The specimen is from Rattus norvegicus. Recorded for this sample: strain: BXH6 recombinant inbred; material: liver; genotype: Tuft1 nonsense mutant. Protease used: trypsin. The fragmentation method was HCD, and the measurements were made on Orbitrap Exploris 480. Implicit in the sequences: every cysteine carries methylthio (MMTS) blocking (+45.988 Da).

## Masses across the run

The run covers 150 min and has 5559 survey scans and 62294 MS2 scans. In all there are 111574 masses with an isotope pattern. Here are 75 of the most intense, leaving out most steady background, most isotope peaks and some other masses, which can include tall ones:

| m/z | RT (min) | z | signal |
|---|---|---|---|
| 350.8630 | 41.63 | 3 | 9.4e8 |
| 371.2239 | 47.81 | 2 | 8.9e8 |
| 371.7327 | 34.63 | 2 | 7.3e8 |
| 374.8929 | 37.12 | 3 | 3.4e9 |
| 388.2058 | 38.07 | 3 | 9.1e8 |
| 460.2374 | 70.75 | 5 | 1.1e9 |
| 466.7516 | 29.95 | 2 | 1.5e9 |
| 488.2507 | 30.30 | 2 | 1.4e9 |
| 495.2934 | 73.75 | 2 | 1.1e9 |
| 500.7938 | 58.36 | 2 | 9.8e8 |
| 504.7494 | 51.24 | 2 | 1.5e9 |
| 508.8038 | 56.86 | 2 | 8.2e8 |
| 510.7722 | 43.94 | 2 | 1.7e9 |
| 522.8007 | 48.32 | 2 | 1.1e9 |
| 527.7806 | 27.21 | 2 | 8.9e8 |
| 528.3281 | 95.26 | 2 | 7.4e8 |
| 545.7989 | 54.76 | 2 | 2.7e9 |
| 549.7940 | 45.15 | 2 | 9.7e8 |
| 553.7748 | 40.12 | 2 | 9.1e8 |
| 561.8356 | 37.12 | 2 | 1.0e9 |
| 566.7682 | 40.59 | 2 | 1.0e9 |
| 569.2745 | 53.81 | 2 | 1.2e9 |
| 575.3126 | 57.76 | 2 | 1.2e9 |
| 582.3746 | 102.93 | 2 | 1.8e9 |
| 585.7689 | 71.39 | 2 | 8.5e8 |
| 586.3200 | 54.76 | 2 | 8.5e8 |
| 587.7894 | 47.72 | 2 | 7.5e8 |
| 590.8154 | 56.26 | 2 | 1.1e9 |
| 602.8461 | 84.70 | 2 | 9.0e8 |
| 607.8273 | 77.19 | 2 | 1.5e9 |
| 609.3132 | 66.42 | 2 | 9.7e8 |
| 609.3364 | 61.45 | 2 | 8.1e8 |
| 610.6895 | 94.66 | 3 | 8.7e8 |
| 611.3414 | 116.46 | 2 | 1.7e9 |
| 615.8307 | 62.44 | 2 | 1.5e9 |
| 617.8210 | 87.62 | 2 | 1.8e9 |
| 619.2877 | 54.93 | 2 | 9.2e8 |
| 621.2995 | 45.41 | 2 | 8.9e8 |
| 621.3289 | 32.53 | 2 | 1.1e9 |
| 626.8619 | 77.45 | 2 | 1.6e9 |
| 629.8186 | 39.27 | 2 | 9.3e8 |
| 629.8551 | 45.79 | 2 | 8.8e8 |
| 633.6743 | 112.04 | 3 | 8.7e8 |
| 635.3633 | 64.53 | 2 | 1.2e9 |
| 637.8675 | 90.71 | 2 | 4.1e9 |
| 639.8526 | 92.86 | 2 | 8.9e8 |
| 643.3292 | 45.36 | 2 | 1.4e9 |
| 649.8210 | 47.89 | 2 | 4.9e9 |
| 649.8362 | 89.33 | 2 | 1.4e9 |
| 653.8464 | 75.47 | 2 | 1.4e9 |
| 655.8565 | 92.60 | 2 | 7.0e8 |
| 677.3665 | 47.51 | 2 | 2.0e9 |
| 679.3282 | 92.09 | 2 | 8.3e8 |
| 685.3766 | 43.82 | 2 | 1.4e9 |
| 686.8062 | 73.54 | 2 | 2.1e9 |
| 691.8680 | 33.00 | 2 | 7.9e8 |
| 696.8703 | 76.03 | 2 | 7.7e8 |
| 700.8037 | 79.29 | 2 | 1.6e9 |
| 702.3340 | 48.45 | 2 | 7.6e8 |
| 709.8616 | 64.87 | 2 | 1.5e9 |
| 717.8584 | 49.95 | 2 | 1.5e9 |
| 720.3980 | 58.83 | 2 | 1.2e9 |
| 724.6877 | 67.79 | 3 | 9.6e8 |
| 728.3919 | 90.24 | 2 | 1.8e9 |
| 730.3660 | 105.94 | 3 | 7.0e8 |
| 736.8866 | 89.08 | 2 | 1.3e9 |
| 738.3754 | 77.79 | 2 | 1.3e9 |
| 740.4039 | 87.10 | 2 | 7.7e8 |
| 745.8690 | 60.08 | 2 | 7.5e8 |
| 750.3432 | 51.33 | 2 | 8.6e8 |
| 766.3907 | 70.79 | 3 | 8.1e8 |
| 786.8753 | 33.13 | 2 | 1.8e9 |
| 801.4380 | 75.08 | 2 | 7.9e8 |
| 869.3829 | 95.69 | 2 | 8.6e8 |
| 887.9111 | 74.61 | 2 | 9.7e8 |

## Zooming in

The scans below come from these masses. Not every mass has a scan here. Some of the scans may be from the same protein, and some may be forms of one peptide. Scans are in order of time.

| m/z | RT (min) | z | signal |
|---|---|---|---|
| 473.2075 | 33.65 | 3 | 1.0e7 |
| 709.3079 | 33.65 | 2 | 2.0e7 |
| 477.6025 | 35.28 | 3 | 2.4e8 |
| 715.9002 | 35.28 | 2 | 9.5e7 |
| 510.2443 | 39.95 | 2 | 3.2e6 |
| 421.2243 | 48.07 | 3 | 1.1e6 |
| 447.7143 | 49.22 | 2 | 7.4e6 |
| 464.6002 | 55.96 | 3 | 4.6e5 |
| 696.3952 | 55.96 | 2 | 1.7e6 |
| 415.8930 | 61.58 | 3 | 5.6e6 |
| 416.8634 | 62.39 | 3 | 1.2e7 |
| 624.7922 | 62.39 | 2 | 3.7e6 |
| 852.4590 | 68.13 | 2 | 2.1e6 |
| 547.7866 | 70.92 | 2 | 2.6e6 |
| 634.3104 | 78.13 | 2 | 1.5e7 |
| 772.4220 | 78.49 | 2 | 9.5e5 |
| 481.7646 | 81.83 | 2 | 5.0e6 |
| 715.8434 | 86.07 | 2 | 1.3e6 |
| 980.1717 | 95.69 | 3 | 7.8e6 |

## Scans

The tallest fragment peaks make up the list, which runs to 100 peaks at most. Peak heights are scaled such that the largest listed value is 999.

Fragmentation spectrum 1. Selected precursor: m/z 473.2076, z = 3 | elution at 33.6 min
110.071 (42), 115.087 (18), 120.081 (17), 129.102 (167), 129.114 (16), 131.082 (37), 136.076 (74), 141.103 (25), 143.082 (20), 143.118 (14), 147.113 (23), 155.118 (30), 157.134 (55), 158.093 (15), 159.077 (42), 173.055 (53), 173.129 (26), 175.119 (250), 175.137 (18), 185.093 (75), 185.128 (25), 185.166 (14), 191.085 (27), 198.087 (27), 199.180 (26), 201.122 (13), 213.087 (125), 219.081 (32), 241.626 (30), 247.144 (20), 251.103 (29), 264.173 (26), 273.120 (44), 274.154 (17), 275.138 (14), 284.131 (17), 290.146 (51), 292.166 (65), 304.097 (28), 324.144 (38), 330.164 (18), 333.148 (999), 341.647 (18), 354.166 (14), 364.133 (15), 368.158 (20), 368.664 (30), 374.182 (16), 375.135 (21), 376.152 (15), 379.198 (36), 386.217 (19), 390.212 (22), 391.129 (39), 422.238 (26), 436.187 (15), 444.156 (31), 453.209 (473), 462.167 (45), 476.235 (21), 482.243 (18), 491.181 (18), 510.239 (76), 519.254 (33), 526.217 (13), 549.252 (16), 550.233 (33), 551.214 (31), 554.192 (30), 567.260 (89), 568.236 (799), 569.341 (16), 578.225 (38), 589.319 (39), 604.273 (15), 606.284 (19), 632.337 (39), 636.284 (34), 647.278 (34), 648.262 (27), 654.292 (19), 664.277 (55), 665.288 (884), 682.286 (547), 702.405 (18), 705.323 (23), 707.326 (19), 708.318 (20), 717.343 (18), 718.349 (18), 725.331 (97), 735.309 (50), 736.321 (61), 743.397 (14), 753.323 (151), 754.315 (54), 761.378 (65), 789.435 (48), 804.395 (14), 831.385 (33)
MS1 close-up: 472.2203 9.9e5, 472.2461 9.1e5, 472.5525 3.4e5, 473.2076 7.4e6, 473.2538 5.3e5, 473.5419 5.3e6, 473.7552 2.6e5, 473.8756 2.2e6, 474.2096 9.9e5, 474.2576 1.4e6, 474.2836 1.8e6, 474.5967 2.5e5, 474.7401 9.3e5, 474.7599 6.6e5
Likeliest peptide: KYSMGDAPDYDR
P(correct): 0.99
From: Glutathione S-transferase Mu 2 (Gstm2, P08010)
Peak assignments: {"129.114": "imm. R", "136.076": "imm. Y", "158.093": "y1-NH3", "173.055": "int GD", "175.119": "y1", "185.093": "int PD-CO", "191.085": "int SM-CO", "213.087": "int PD", "219.081": "int SM", "251.103": "int YS", "264.173": "a2", "273.120": "y2-NH3", "274.154": "b2-H2O", "275.138": "b2-NH3", "284.131": "b5++", "290.146": "y2", "292.166": "b2", "304.097": "int MGD", "324.144": "y5-H2O++", "333.148": "y5++", "341.647": "b6++", "368.158": "b7-H2O++", "368.664": "y6++", "375.135": "int MGDA", "376.152": "y10+++", "379.198": "b3", "391.129": "int SMGD", "436.187": "y3-NH3", "453.209": "y3", "482.243": "a4", "510.239": "b4", "549.252": "b5-H2O", "550.233": "b5-NH3", "551.214": "y4-NH3", "567.260": "b5", "568.236": "y4", "647.278": "y5-H2O", "648.262": "y5-NH3", "654.292": "a6", "664.277": "b6-H2O", "665.288": "y5", "682.286": "b6", "725.331": "a7", "735.309": "b7-H2O", "736.321": "y6", "753.323": "b7"}

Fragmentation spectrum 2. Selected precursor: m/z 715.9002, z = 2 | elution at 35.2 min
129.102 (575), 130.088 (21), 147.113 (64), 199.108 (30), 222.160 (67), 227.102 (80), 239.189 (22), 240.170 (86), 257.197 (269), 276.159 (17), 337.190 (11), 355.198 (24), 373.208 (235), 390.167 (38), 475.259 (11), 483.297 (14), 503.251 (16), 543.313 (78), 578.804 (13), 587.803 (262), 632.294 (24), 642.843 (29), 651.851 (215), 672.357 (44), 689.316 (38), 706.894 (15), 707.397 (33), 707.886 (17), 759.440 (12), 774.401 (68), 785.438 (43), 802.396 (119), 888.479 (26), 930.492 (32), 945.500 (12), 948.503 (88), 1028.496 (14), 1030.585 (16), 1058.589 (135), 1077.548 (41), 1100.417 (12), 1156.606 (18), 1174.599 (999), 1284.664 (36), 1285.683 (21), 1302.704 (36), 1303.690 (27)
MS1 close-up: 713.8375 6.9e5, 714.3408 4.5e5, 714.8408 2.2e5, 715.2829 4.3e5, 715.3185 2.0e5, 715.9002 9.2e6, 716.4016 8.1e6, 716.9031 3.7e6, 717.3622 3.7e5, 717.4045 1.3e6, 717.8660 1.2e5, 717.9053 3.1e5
Likeliest peptide: KKPEYLEGLPEK
P(correct): 0.99
From: Glutathione S-transferase Mu 2 (Gstm2, P08010)
Peak assignments: {"129.102": "y1-H2O", "130.088": "y1-NH3", "147.113": "y1", "199.108": "int PE-CO", "227.102": "int PE", "239.189": "b2-H2O", "240.170": "b2-NH3", "257.197": "b2", "276.159": "y2", "355.198": "y3-H2O", "373.208": "y3", "390.167": "int PEY", "483.297": "b4", "503.251": "int PEYL", "543.313": "y5", "578.804": "y10-H2O++", "587.803": "y10++", "632.294": "int PEYLE", "642.843": "b11++", "651.851": "y11++", "672.357": "y6", "689.316": "int PEYLEG", "706.894": "precursor-H2O++", "759.440": "b6", "785.438": "y7", "888.479": "b7", "930.492": "y8-H2O", "945.500": "b8", "948.503": "y8", "1058.589": "b9", "1077.548": "y9", "1174.599": "y10", "1302.704": "y11"}

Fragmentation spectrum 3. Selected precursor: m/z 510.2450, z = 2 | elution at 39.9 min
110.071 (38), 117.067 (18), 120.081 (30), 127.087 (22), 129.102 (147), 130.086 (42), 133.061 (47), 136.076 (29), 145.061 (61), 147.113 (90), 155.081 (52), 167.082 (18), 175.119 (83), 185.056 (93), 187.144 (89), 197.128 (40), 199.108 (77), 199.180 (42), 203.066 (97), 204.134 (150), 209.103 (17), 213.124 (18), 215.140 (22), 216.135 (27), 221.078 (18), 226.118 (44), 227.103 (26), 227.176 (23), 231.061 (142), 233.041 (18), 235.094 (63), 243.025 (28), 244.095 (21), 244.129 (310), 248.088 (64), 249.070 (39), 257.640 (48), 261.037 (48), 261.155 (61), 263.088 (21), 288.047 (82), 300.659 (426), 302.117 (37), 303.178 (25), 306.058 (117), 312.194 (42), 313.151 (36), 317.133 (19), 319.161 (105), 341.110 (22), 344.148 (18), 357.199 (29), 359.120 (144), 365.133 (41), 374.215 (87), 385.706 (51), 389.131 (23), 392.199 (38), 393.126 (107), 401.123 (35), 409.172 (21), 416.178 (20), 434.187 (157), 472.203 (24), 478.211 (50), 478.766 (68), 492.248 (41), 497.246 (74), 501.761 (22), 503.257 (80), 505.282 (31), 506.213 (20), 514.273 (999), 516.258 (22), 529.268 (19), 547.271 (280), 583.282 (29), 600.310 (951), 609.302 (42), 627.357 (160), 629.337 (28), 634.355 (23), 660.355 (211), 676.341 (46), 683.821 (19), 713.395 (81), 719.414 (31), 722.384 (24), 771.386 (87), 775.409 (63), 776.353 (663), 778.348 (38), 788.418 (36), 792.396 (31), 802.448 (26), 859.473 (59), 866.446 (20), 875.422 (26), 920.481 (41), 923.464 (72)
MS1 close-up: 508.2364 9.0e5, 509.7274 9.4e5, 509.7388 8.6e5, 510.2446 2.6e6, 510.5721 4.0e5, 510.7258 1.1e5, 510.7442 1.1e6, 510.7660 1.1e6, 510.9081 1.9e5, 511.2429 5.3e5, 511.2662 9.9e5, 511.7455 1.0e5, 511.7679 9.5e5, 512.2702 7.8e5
Likeliest peptide: SGVCIPNQR
P(correct): 0.99
From: Complement factor I (Cfi, Q9WUW3)
Peak assignments: {"117.067": "a2", "145.061": "b2", "175.119": "y1", "216.135": "a3", "226.118": "b3-H2O", "244.129": "b3", "257.640": "y4++", "303.178": "y2", "365.133": "a4", "393.126": "b4", "497.246": "y4-NH3", "506.213": "b5", "514.273": "y4", "627.357": "y5", "776.353": "y6", "875.422": "y7"}

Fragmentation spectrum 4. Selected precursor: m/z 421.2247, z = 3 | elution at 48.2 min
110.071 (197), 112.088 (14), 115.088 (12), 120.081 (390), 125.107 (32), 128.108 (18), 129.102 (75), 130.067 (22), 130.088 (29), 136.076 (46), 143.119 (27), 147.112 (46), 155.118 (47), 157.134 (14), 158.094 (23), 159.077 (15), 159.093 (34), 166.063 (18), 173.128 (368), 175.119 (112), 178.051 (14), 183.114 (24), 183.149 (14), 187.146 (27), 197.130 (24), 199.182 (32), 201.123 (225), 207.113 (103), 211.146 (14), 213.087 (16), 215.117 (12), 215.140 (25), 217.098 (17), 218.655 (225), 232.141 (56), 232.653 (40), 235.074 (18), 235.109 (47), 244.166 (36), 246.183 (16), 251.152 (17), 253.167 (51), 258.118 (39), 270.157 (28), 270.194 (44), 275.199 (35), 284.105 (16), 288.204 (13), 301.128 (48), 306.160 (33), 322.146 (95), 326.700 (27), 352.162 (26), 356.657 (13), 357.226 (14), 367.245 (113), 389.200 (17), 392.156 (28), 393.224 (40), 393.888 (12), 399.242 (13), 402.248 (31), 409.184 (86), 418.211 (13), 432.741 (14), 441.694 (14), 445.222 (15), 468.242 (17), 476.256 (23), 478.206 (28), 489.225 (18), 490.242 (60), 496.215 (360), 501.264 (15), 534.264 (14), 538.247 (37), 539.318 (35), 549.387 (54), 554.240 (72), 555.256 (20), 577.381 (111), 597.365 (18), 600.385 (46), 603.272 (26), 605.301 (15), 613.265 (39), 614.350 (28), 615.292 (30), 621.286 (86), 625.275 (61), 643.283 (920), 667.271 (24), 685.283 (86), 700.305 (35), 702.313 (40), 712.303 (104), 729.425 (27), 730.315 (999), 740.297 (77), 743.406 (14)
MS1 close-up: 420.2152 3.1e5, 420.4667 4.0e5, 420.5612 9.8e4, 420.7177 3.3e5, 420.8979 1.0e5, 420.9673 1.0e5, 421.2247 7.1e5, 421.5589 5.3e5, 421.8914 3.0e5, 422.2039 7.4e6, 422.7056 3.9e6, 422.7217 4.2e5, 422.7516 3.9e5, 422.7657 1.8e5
Likeliest peptide: LRPPIMTM(ox)MR
P(correct): 0.60
Could also be: LRPPIM(ox)TMMR (0.25)
The peaks do not settle the modification site.
From: Lanosterol 14-alpha demethylase (Cyp51a1, Q64654)
Peak assignments (best match): {"112.088": "imm. R-NH3", "158.094": "y1-NH3", "175.119": "y1", "232.653": "b4++", "253.167": "b2-NH3", "270.194": "b2", "306.160": "y2", "367.245": "b3", "389.200": "y3-CH4SO", "490.242": "y4-CH4SO", "549.387": "a5", "554.240": "y4", "577.381": "b5", "621.286": "y5-CH4SO", "667.271": "y5-H2O", "685.283": "y5"}

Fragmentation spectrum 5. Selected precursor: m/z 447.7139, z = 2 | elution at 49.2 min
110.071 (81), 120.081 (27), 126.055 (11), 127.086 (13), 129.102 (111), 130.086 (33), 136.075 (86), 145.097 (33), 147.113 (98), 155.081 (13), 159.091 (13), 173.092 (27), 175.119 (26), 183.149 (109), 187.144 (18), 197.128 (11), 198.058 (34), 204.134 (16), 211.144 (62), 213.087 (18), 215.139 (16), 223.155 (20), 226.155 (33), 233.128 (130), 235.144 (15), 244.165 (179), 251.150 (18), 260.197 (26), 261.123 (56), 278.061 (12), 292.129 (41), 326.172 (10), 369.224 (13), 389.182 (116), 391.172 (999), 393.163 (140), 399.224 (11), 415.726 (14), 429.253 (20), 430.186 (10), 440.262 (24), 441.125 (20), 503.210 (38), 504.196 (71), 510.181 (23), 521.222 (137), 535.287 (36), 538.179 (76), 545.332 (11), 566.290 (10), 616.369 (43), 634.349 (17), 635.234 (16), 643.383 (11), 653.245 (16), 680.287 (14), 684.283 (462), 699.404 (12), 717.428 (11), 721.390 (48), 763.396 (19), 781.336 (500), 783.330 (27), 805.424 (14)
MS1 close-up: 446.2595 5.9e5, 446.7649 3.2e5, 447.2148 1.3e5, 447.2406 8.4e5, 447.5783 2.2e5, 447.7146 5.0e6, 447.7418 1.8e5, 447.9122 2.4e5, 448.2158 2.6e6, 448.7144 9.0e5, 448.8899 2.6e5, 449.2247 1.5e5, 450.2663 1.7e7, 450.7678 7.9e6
Likeliest peptide: LPYQCPK
P(correct): 0.99
From: Complement factor I (Cfi, Q9WUW3)
Peak assignments: {"129.102": "y1-H2O", "130.086": "y1-NH3", "136.075": "imm. Y", "147.113": "y1", "183.149": "a2", "211.144": "b2", "226.155": "y2-H2O", "233.128": "int PY-CO", "244.165": "y2", "261.123": "int PY", "278.061": "int QC", "292.129": "int YQ", "389.182": "int PYQ", "391.172": "y6++", "393.163": "y3", "441.125": "int YQC", "503.210": "y4-H2O", "504.196": "y4-NH3", "521.222": "y4", "538.179": "int PYQC", "635.234": "int PYQCP", "684.283": "y5", "781.336": "y6"}

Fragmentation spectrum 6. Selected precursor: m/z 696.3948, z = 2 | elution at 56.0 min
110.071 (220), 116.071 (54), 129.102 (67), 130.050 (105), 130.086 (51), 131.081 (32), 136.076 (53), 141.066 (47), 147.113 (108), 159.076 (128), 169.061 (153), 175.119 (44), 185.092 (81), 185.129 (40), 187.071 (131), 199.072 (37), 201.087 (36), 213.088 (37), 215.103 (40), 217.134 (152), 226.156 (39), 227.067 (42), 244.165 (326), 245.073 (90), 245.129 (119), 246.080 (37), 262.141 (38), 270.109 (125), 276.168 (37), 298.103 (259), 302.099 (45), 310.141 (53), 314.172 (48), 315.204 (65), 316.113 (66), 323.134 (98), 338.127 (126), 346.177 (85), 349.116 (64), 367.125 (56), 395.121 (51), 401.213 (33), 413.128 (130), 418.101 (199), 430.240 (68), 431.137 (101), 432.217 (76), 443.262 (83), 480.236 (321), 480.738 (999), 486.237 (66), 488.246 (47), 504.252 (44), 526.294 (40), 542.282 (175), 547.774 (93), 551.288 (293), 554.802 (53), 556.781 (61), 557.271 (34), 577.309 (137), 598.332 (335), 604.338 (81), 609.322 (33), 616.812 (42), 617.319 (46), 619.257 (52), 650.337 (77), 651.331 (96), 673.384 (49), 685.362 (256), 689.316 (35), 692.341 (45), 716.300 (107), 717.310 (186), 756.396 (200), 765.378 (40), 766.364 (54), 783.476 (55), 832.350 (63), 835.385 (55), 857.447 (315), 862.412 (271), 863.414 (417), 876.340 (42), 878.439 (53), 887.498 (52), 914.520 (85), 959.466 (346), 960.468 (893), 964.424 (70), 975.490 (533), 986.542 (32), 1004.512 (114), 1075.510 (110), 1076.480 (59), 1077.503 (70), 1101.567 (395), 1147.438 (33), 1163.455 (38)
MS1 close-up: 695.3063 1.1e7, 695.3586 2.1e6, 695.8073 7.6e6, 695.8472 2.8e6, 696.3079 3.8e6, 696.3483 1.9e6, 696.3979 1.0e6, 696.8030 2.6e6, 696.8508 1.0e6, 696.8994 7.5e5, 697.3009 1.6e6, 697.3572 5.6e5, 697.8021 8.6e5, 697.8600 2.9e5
Likeliest peptide: LAVGHMVQLPAGAK
P(correct): 0.90
From: Lanosterol 14-alpha demethylase (Cyp51a1, Q64654)
Peak assignments: {"110.071": "imm. H", "129.102": "y1-H2O", "130.086": "y1-NH3", "147.113": "y1", "185.129": "b2", "443.262": "y5", "526.294": "y10++", "554.802": "y11++", "604.338": "y12++", "609.322": "b6", "783.476": "y8", "914.520": "y9"}
Likely co-fragmented peptide: EGEDPPDGFMAPK/2 at m/z 695.31, with b2 187.071, y2 244.165, y3 315.204, b3 316.113, y6 650.337, y8 862.412, y9 959.466

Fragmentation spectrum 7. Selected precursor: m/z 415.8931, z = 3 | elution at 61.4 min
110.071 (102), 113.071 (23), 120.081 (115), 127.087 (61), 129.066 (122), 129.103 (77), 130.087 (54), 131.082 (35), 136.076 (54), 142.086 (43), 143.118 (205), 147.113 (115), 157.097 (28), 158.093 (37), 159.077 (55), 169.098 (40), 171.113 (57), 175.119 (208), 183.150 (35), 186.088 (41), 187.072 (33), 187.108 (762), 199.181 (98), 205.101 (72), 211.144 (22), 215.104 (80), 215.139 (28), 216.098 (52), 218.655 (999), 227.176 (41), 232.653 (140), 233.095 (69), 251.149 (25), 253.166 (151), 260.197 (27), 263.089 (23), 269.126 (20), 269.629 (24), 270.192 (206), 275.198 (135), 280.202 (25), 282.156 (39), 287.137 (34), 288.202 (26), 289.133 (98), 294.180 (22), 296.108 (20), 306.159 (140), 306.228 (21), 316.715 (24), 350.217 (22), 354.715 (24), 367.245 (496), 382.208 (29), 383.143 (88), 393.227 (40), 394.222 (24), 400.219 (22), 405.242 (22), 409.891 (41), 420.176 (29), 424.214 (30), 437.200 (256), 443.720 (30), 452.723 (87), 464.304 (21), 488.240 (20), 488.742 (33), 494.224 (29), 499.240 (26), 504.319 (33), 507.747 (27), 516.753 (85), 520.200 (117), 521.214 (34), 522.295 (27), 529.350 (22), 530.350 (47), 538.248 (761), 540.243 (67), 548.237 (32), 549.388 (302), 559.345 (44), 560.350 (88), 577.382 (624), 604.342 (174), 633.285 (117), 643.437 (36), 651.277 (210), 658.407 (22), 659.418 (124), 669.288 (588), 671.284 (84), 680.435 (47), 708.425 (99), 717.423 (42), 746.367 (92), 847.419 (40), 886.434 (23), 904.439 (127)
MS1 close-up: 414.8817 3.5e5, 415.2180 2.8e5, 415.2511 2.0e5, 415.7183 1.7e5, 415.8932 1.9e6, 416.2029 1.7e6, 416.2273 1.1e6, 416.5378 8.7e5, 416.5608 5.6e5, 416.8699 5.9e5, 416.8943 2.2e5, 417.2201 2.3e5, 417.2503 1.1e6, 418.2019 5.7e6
Likeliest peptide: LRPPIMTMMR
P(correct): 0.99
From: Lanosterol 14-alpha demethylase (Cyp51a1, Q64654)
Peak assignments: {"127.087": "b2-NH3++", "158.093": "y1-NH3", "175.119": "y1", "183.150": "int PI-CO", "205.101": "int MT-CO", "211.144": "int PI", "232.653": "b4++", "233.095": "int MT", "253.166": "b2-NH3", "263.089": "int MM", "269.629": "y4++", "270.192": "b2", "289.133": "y2-NH3", "306.159": "y2", "350.217": "b3-NH3", "354.715": "b6++", "367.245": "b3", "405.242": "b7++", "409.891": "precursor-H2O+++", "420.176": "y3-NH3", "437.200": "y3", "488.742": "y8++", "538.248": "y4", "549.388": "a5", "560.350": "b5-NH3", "577.382": "b5", "651.277": "y5-H2O", "669.288": "y5", "708.425": "b6"}
Likely co-fragmented peptide: DVGAGTLLHSCK/3 at m/z 416.20, with y1 147.113, b2 215.104, y2 296.108, y3 383.143, y4 520.200, y5 633.285, y6 746.367, y7 847.419, y8 904.439

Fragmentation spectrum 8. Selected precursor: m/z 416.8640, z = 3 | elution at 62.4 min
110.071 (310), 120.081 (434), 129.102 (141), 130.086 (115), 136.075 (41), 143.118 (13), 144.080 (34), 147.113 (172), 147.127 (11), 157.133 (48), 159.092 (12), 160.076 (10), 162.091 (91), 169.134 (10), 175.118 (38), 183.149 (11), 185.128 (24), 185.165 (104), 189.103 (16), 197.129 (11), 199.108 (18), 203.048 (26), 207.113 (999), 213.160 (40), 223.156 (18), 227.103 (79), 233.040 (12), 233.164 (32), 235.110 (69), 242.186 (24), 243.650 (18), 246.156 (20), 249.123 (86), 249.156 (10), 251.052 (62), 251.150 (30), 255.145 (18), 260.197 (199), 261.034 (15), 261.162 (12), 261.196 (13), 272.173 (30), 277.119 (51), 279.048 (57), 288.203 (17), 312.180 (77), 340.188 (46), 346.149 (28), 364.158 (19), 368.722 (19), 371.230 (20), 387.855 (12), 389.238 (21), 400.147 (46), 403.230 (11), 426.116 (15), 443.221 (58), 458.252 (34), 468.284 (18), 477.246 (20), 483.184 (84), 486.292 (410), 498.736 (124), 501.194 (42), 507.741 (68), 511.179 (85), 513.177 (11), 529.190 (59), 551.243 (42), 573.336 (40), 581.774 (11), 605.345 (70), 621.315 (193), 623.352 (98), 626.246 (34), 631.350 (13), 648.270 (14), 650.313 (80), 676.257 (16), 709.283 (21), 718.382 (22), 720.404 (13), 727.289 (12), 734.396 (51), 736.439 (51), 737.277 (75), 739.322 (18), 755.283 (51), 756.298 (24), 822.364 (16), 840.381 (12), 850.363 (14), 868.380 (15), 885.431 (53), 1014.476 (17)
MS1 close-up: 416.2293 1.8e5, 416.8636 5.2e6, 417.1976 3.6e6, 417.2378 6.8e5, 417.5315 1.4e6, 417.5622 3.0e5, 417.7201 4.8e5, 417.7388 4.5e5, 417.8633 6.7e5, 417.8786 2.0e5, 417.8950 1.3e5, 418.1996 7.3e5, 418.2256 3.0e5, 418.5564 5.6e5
Likeliest peptide: SFECLHPEIK
P(correct): 0.99
From: Complement factor I (Cfi, Q9WUW3)
Peak assignments: {"110.071": "imm. H", "120.081": "imm. F", "129.102": "y1-H2O", "130.086": "y1-NH3", "147.113": "y1", "199.108": "int PE-CO", "207.113": "a2", "223.156": "int LH-CO", "227.103": "int PE", "235.110": "b2", "242.186": "y2-H2O", "243.650": "y4++", "249.123": "int FE-CO", "251.052": "int EC-CO", "251.150": "int LH", "260.197": "y2", "261.034": "int EC-H2O", "277.119": "int FE", "279.048": "int EC", "312.180": "y5++", "340.188": "int PEI", "368.722": "y6++", "371.230": "y3-H2O", "387.855": "y9+++", "389.238": "y3", "400.147": "int CLH", "426.116": "int FEC", "443.221": "y7++", "468.284": "y4-H2O", "477.246": "int LHPE", "486.292": "y4", "498.736": "y8-H2O++", "507.741": "y8++", "529.190": "int ECLH", "605.345": "y5-H2O", "623.352": "y5", "736.439": "y6", "885.431": "y7", "1014.476": "y8"}

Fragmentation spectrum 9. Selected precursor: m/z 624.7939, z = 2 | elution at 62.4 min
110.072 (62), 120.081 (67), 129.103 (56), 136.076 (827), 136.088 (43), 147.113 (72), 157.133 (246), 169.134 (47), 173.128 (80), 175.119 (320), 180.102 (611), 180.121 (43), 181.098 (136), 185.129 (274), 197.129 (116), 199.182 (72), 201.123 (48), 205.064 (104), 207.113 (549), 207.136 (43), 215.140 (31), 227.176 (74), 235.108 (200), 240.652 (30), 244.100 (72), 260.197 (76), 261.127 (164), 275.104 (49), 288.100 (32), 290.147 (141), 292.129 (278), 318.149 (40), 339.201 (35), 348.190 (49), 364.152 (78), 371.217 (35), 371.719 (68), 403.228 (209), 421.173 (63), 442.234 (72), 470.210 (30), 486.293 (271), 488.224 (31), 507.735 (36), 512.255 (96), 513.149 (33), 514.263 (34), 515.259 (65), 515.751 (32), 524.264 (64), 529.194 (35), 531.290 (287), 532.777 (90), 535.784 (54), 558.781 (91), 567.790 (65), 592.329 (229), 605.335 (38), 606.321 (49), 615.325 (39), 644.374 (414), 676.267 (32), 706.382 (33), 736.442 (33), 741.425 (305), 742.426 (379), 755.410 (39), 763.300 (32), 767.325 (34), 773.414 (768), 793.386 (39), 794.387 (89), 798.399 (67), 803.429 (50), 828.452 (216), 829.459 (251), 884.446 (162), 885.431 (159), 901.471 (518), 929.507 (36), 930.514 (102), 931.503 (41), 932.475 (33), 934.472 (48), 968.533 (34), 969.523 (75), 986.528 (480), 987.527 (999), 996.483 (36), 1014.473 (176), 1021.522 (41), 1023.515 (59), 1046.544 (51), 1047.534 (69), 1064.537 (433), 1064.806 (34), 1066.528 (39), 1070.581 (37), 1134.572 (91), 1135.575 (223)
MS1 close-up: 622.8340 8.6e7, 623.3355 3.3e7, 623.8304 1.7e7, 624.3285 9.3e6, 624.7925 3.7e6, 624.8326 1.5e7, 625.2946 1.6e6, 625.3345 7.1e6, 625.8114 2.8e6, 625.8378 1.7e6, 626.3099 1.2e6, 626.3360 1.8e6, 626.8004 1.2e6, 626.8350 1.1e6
The same neutral mass as scan 8, at another charge and at about the same time. Shared peaks include scan 8's b2, y1, y2, y4, y6, y7, y8 and y8++.
Likeliest peptide: SFECLHPEIK
P(correct): 0.90
From: Complement factor I (Cfi, Q9WUW3)
Peak assignments: {"110.072": "imm. H", "120.081": "imm. F", "129.103": "y1-H2O", "147.113": "y1", "207.113": "a2", "235.108": "b2", "260.197": "y2", "364.152": "b3", "486.293": "y4", "507.735": "y8++", "513.149": "b4", "605.335": "y5-H2O", "606.321": "y5-NH3", "736.442": "y6", "763.300": "b6", "885.431": "y7", "996.483": "y8-H2O", "1014.473": "y8"}
Likely co-fragmented peptide: IM(ox)GTSPLQIDR/2 at m/z 623.83, with y1 175.119, b2 261.127, y2 290.147, b3 318.149, y3 403.228, y4 531.290, y5 644.374, y6 741.425, y8 929.507, y9 986.528

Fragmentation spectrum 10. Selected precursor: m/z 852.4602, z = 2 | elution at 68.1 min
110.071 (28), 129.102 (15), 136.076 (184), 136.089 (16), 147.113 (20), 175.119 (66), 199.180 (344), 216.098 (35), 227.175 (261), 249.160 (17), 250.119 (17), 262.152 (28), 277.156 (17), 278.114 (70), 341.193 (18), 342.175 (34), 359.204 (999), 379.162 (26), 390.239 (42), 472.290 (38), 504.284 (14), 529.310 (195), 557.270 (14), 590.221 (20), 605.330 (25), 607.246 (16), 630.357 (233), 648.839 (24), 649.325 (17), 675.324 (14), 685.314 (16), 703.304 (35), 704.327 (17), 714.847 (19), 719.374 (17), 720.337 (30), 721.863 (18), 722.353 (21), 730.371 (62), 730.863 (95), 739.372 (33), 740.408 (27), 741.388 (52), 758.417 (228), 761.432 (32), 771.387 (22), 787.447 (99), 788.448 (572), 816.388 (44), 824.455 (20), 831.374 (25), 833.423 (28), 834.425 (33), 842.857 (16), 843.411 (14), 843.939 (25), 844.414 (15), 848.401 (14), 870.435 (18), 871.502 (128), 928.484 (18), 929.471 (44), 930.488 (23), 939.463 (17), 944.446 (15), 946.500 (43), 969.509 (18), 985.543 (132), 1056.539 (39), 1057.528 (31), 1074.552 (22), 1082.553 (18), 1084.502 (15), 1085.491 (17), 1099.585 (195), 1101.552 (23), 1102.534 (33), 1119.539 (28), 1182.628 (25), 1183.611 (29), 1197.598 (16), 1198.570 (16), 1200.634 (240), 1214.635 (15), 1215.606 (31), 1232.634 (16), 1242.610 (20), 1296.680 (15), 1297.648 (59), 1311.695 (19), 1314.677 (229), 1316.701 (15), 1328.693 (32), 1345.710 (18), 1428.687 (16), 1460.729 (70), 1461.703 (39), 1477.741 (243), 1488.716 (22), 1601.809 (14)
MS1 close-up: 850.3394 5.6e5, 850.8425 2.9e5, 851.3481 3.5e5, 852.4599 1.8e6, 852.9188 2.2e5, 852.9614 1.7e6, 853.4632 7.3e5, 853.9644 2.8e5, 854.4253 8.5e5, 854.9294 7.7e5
Likeliest peptide: LIYNTNNLQTGIPSR
P(correct): 0.99
From: Ig-like domain-containing protein (A0ABK0LJ33)
Peak assignments: {"136.076": "imm. Y", "175.119": "y1", "199.180": "a2", "216.098": "int NT", "227.175": "b2", "249.160": "int IY-CO", "250.119": "int YN-CO", "262.152": "y2", "277.156": "int IY", "278.114": "int YN", "341.193": "y3-H2O", "342.175": "y3-NH3", "359.204": "y3", "379.162": "int YNT", "390.239": "b3", "472.290": "y4", "504.284": "b4", "529.310": "y5", "605.330": "b5", "630.357": "y6", "648.839": "y12-H2O++", "649.325": "y12-NH3++", "719.374": "b6", "730.371": "y13-H2O++", "730.863": "y13-NH3++", "739.372": "y13++", "740.408": "y7-H2O", "741.388": "y7-NH3", "758.417": "y7", "816.388": "b7-NH3", "833.423": "b7", "843.939": "precursor-NH3++", "871.502": "y8", "928.484": "b8-H2O", "929.471": "b8-NH3", "946.500": "b8", "985.543": "y9", "1056.539": "b9-H2O", "1057.528": "b9-NH3", "1074.552": "b9", "1082.553": "y10-NH3", "1099.585": "y10", "1182.628": "y11-H2O", "1183.611": "y11-NH3", "1200.634": "y11", "1215.606": "b11-NH3", "1232.634": "b11", "1297.648": "y12-NH3", "1314.677": "y12", "1328.693": "b12-NH3", "1345.710": "b12", "1477.741": "y13"}

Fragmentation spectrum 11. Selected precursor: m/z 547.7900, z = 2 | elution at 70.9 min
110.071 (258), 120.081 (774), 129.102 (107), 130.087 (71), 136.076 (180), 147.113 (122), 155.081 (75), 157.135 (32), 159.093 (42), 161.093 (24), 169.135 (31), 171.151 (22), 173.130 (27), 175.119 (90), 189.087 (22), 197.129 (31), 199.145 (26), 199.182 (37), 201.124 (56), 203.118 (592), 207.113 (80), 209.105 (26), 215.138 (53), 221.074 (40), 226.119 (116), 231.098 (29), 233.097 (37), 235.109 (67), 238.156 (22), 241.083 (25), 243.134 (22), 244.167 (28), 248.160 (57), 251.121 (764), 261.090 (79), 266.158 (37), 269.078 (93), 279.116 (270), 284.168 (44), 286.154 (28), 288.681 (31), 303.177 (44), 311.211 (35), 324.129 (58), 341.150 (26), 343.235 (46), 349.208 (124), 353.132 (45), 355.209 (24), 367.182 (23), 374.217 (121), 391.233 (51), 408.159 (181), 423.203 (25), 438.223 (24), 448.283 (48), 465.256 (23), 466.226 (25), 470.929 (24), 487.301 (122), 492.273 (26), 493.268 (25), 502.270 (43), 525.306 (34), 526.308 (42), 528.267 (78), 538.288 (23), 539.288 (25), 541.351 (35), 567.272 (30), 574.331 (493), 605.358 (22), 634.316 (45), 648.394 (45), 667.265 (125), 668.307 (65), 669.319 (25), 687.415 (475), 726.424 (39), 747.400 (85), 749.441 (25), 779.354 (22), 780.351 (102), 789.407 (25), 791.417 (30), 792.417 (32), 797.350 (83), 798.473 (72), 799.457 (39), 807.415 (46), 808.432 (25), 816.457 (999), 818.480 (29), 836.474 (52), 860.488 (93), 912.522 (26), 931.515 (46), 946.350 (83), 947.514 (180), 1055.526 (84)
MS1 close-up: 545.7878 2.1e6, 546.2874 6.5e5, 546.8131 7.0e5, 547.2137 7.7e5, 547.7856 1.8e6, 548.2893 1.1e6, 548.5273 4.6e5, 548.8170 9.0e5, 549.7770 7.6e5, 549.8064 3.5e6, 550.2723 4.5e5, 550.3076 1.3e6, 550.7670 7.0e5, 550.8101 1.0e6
Likeliest peptide: FMELSLAQR
P(correct): 0.99
From: Prefoldin subunit 3 (Vbp1, A6KU95)
Peak assignments: {"120.081": "imm. F", "173.130": "int LS-CO", "175.119": "y1", "201.124": "int LS", "215.138": "int EL-CO", "233.097": "int ME-CO", "243.134": "int EL", "251.121": "a2", "261.090": "int ME", "279.116": "b2", "286.154": "y2-NH3", "303.177": "y2", "374.217": "y3", "408.159": "b3", "487.301": "y4", "574.331": "y5", "687.415": "y6", "816.457": "y7"}
Likely co-fragmented peptide: YAILNEPFK/2 at m/z 547.80, with y1 147.113, b2 235.109, y3 391.233, y5 634.316, y6 747.400, y7 860.488

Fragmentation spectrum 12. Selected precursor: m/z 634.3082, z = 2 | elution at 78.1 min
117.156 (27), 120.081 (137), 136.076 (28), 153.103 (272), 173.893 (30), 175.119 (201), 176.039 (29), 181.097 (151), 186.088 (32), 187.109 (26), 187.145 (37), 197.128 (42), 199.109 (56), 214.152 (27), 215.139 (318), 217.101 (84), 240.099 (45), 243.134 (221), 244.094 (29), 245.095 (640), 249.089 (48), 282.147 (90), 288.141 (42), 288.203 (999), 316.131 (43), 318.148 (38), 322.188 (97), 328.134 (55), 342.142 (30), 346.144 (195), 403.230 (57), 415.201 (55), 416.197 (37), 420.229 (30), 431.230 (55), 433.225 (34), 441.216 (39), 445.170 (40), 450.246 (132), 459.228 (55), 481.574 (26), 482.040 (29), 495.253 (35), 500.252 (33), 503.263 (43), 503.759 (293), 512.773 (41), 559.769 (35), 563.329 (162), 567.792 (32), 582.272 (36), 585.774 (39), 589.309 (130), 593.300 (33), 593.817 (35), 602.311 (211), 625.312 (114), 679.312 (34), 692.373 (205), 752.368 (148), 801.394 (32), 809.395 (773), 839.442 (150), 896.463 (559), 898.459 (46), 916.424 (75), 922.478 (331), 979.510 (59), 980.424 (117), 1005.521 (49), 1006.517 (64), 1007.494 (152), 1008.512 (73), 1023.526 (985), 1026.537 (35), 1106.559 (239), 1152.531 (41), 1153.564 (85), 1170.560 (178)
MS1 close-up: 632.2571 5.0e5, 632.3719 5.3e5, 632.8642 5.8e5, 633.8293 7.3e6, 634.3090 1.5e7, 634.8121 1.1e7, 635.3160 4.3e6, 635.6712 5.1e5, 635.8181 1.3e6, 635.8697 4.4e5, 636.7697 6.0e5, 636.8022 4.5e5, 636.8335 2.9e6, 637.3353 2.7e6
Likeliest peptide: PM(ox)TLGYWDIR
P(correct): 0.90
From: Glutathione S-transferase Mu 2 (Gstm2, P08010) (or a close relative)
Peak assignments: {"136.076": "imm. Y", "175.119": "y1", "181.097": "b2-CH4SO", "187.145": "int TL-CO", "197.128": "int TL-H2O", "215.139": "int TL", "217.101": "a2", "245.095": "b2", "249.089": "int M(ox)T", "282.147": "b3-CH4SO", "288.203": "y2", "318.148": "a3", "328.134": "b3-H2O", "346.144": "b3", "403.230": "y3", "415.201": "int WDI", "431.230": "a4", "441.216": "b4-H2O", "459.228": "b4", "503.263": "y8-H2O++", "589.309": "y4", "602.311": "precursor-CH4SO++", "625.312": "precursor-H2O++", "679.312": "b6", "752.368": "y5", "801.394": "b7-CH4SO", "809.395": "y6", "916.424": "b8-CH4SO", "922.478": "y7", "980.424": "b8", "1005.521": "y8-H2O", "1023.526": "y8", "1106.559": "y9-CH4SO", "1170.560": "y9"}
Likely co-fragmented peptide: LEQGFELQFR/2 at m/z 633.83, with b2 243.134, y2 322.188, y3 450.246, y4 563.329, y5 692.373, y6 839.442, y7 896.463, y9 1153.564

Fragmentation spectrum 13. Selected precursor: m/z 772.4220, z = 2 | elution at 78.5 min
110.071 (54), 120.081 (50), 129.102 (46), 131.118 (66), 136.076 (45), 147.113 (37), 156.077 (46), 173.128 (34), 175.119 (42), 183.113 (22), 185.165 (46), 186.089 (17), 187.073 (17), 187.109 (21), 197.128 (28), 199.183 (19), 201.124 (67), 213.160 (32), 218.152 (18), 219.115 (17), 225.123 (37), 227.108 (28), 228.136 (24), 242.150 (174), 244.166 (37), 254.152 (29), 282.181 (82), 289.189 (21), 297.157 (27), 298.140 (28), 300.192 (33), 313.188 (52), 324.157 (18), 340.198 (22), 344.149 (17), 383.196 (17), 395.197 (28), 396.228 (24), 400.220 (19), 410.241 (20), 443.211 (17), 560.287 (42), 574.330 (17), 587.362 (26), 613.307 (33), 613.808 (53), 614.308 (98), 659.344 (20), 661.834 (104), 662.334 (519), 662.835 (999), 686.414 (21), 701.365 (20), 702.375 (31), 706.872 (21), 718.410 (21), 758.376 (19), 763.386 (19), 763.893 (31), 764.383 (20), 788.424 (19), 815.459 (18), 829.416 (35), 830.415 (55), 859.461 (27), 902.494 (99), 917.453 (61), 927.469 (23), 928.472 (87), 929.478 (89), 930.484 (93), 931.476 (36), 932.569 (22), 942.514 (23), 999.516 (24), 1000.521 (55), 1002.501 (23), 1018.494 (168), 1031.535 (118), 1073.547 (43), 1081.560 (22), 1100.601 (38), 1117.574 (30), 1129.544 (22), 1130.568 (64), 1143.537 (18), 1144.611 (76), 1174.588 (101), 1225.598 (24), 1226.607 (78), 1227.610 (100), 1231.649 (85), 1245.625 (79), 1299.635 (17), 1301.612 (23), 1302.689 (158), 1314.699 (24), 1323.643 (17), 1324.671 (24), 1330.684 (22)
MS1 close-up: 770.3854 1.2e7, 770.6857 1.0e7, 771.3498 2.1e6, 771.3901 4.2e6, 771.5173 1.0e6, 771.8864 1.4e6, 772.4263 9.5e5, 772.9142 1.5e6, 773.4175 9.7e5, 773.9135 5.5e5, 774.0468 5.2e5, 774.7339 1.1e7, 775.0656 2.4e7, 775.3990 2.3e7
Likeliest peptide: LQASLESEVNALAAK
P(correct): 0.99
From: Ankycorbin (Rai14, Q5U312)
Peak assignments: {"129.102": "y1-H2O", "147.113": "y1", "201.124": "y2-NH3", "218.152": "y2", "225.123": "b2-NH3", "242.150": "b2", "289.189": "y3", "313.188": "b3", "383.196": "b4-NH3", "400.220": "b4", "587.362": "y6", "686.414": "y7", "706.872": "y14-H2O++", "763.893": "precursor-NH3++", "815.459": "y8", "902.494": "y9", "1031.535": "y10", "1144.611": "y11", "1231.649": "y12", "1302.689": "y13"}

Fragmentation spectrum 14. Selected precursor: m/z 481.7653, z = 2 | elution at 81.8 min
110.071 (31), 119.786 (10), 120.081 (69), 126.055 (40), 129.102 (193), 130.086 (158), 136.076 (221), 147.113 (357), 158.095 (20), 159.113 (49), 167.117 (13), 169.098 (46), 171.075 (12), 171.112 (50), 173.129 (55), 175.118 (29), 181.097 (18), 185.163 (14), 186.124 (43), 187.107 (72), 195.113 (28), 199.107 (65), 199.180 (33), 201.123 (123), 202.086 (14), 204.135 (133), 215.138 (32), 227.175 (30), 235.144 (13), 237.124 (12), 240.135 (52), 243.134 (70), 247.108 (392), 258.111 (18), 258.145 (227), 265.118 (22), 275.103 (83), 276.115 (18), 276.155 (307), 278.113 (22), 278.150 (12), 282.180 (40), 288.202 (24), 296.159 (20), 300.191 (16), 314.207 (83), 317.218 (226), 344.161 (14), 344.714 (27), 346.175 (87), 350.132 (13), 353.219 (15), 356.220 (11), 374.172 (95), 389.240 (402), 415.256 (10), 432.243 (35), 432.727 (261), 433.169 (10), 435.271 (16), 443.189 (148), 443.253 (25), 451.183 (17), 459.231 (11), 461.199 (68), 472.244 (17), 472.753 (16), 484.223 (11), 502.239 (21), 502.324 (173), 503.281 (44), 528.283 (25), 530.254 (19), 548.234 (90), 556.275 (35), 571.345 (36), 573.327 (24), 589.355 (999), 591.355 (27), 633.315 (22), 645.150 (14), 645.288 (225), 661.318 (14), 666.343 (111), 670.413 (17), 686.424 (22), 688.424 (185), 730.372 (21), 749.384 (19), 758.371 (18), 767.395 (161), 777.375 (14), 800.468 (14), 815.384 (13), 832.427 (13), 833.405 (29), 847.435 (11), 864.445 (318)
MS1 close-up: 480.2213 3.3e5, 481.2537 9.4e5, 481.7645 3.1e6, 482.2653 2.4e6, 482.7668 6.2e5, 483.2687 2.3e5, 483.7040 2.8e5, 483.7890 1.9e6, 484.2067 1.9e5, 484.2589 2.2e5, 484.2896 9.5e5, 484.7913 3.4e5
Likeliest peptide: (pyro)-QYVSIIEK
P(correct): 0.99
From: Lanosterol 14-alpha demethylase (Cyp51a1, Q64654)
Peak assignments: {"129.102": "y1-H2O", "130.086": "y1-NH3", "136.076": "imm. Y", "147.113": "y1", "159.113": "int VS-CO", "169.098": "int VS-H2O", "173.129": "int SI-CO", "187.107": "int VS", "199.180": "int II-CO", "201.123": "int SI", "215.138": "int IE-CO", "227.175": "int II", "243.134": "int IE", "247.108": "a2", "258.145": "y2-H2O", "275.103": "b2", "276.155": "y2", "282.180": "int VSI-H2O", "300.191": "int VSI", "314.207": "int SII", "344.714": "y6++", "346.175": "a3", "356.220": "int IIE", "374.172": "b3", "389.240": "y3", "443.189": "b4-H2O", "443.253": "int SIIE", "461.199": "b4", "472.753": "precursor-H2O++", "502.324": "y4", "556.275": "b5-H2O", "571.345": "y5-H2O", "589.355": "y5", "670.413": "y6-H2O", "688.424": "y6"}

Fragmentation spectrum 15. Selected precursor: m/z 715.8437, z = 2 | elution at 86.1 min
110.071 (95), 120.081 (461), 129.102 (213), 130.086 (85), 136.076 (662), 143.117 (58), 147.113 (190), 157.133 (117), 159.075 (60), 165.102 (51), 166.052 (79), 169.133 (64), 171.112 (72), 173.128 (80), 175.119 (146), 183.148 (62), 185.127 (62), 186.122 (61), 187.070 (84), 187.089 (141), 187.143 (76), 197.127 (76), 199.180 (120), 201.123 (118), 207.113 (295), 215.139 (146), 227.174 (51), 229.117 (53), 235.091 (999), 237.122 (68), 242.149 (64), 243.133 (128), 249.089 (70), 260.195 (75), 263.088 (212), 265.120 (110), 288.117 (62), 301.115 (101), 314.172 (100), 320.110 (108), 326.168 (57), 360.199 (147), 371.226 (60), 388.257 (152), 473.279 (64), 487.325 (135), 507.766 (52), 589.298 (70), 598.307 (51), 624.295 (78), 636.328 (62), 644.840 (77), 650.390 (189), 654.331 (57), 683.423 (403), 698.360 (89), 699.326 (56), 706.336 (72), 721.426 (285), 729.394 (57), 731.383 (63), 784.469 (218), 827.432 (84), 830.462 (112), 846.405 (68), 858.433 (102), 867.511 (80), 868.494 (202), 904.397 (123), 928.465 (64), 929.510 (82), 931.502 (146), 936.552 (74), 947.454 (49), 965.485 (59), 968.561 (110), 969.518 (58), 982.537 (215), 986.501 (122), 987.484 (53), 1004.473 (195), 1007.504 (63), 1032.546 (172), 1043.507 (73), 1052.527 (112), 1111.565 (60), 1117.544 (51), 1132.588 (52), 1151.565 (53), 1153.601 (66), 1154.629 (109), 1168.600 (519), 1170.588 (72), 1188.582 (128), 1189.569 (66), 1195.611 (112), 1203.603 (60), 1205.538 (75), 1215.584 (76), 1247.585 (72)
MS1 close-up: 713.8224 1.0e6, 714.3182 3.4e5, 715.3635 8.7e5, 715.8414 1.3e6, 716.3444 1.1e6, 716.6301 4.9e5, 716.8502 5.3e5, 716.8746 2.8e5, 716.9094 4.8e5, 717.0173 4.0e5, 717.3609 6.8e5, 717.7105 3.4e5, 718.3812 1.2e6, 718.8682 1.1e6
Likeliest peptide: CIGENFAYVQIK
P(correct): 0.99
From: Lanosterol 14-alpha demethylase (Cyp51a1, Q64654)
Peak assignments: {"120.081": "imm. F", "129.102": "y1-H2O", "130.086": "y1-NH3", "136.076": "imm. Y", "147.113": "y1", "235.091": "a2", "260.195": "y2", "263.088": "b2", "301.115": "int GEN", "320.110": "b3", "371.226": "y3-NH3", "388.257": "y3", "487.325": "y4", "650.390": "y5", "721.426": "y6", "868.494": "y7", "982.537": "y8", "1151.565": "y10-NH3", "1168.600": "y10"}

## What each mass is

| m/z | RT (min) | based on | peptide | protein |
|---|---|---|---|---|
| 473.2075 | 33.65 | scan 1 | KYSMGDAPDYDR | Gstm2 |
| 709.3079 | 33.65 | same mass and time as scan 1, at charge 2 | KYSMGDAPDYDR | Gstm2 |
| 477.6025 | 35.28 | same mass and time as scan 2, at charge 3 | KKPEYLEGLPEK | Gstm2 |
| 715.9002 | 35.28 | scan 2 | KKPEYLEGLPEK | Gstm2 |
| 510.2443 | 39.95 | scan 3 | SGVCIPNQR | Cfi |
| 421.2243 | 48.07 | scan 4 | LRPPIMTM(ox)MR (site uncertain) | Cyp51a1 |
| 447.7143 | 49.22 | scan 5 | LPYQCPK | Cfi |
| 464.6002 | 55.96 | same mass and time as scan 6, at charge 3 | LAVGHMVQLPAGAK | Cyp51a1 |
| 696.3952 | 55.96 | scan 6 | LAVGHMVQLPAGAK | Cyp51a1 |
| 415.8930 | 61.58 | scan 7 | LRPPIMTMMR | Cyp51a1 |
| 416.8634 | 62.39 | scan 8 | SFECLHPEIK | Cfi |
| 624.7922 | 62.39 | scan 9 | SFECLHPEIK | Cfi |
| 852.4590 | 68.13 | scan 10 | LIYNTNNLQTGIPSR | Ig-like domain-containing protein (A0ABK0LJ33) |
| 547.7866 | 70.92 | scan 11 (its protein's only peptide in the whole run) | FMELSLAQR | Vbp1 (rests on one peptide) |
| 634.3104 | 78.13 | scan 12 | PM(ox)TLGYWDIR | Gstm2 (or a close relative) |
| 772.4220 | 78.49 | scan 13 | LQASLESEVNALAAK | Rai14 |
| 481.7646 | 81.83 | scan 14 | (pyro)-QYVSIIEK | Cyp51a1 |
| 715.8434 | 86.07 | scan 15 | CIGENFAYVQIK | Cyp51a1 |
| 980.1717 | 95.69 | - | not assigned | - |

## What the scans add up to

- Scans 1, 2 and 12: 3 peptides of Glutathione S-transferase Mu 2 (Gstm2, P08010). These scans cover residues 2-11, 32-43 and 123-134 of its 218 residues. 1 of the peptides could also come from a close relative.
- Scans 3, 5, 8 and 9: 3 peptides of Complement factor I (Cfi, Q9WUW3). These scans cover residues 66-72, 93-102 and 273-281 of its 604 residues.
- Scans 4, 6, 7, 14 and 15: 4 peptides of Lanosterol 14-alpha demethylase (Cyp51a1, Q64654). These scans cover residues 46-59, 170-177, 373-382 and 449-460 of its 503 residues.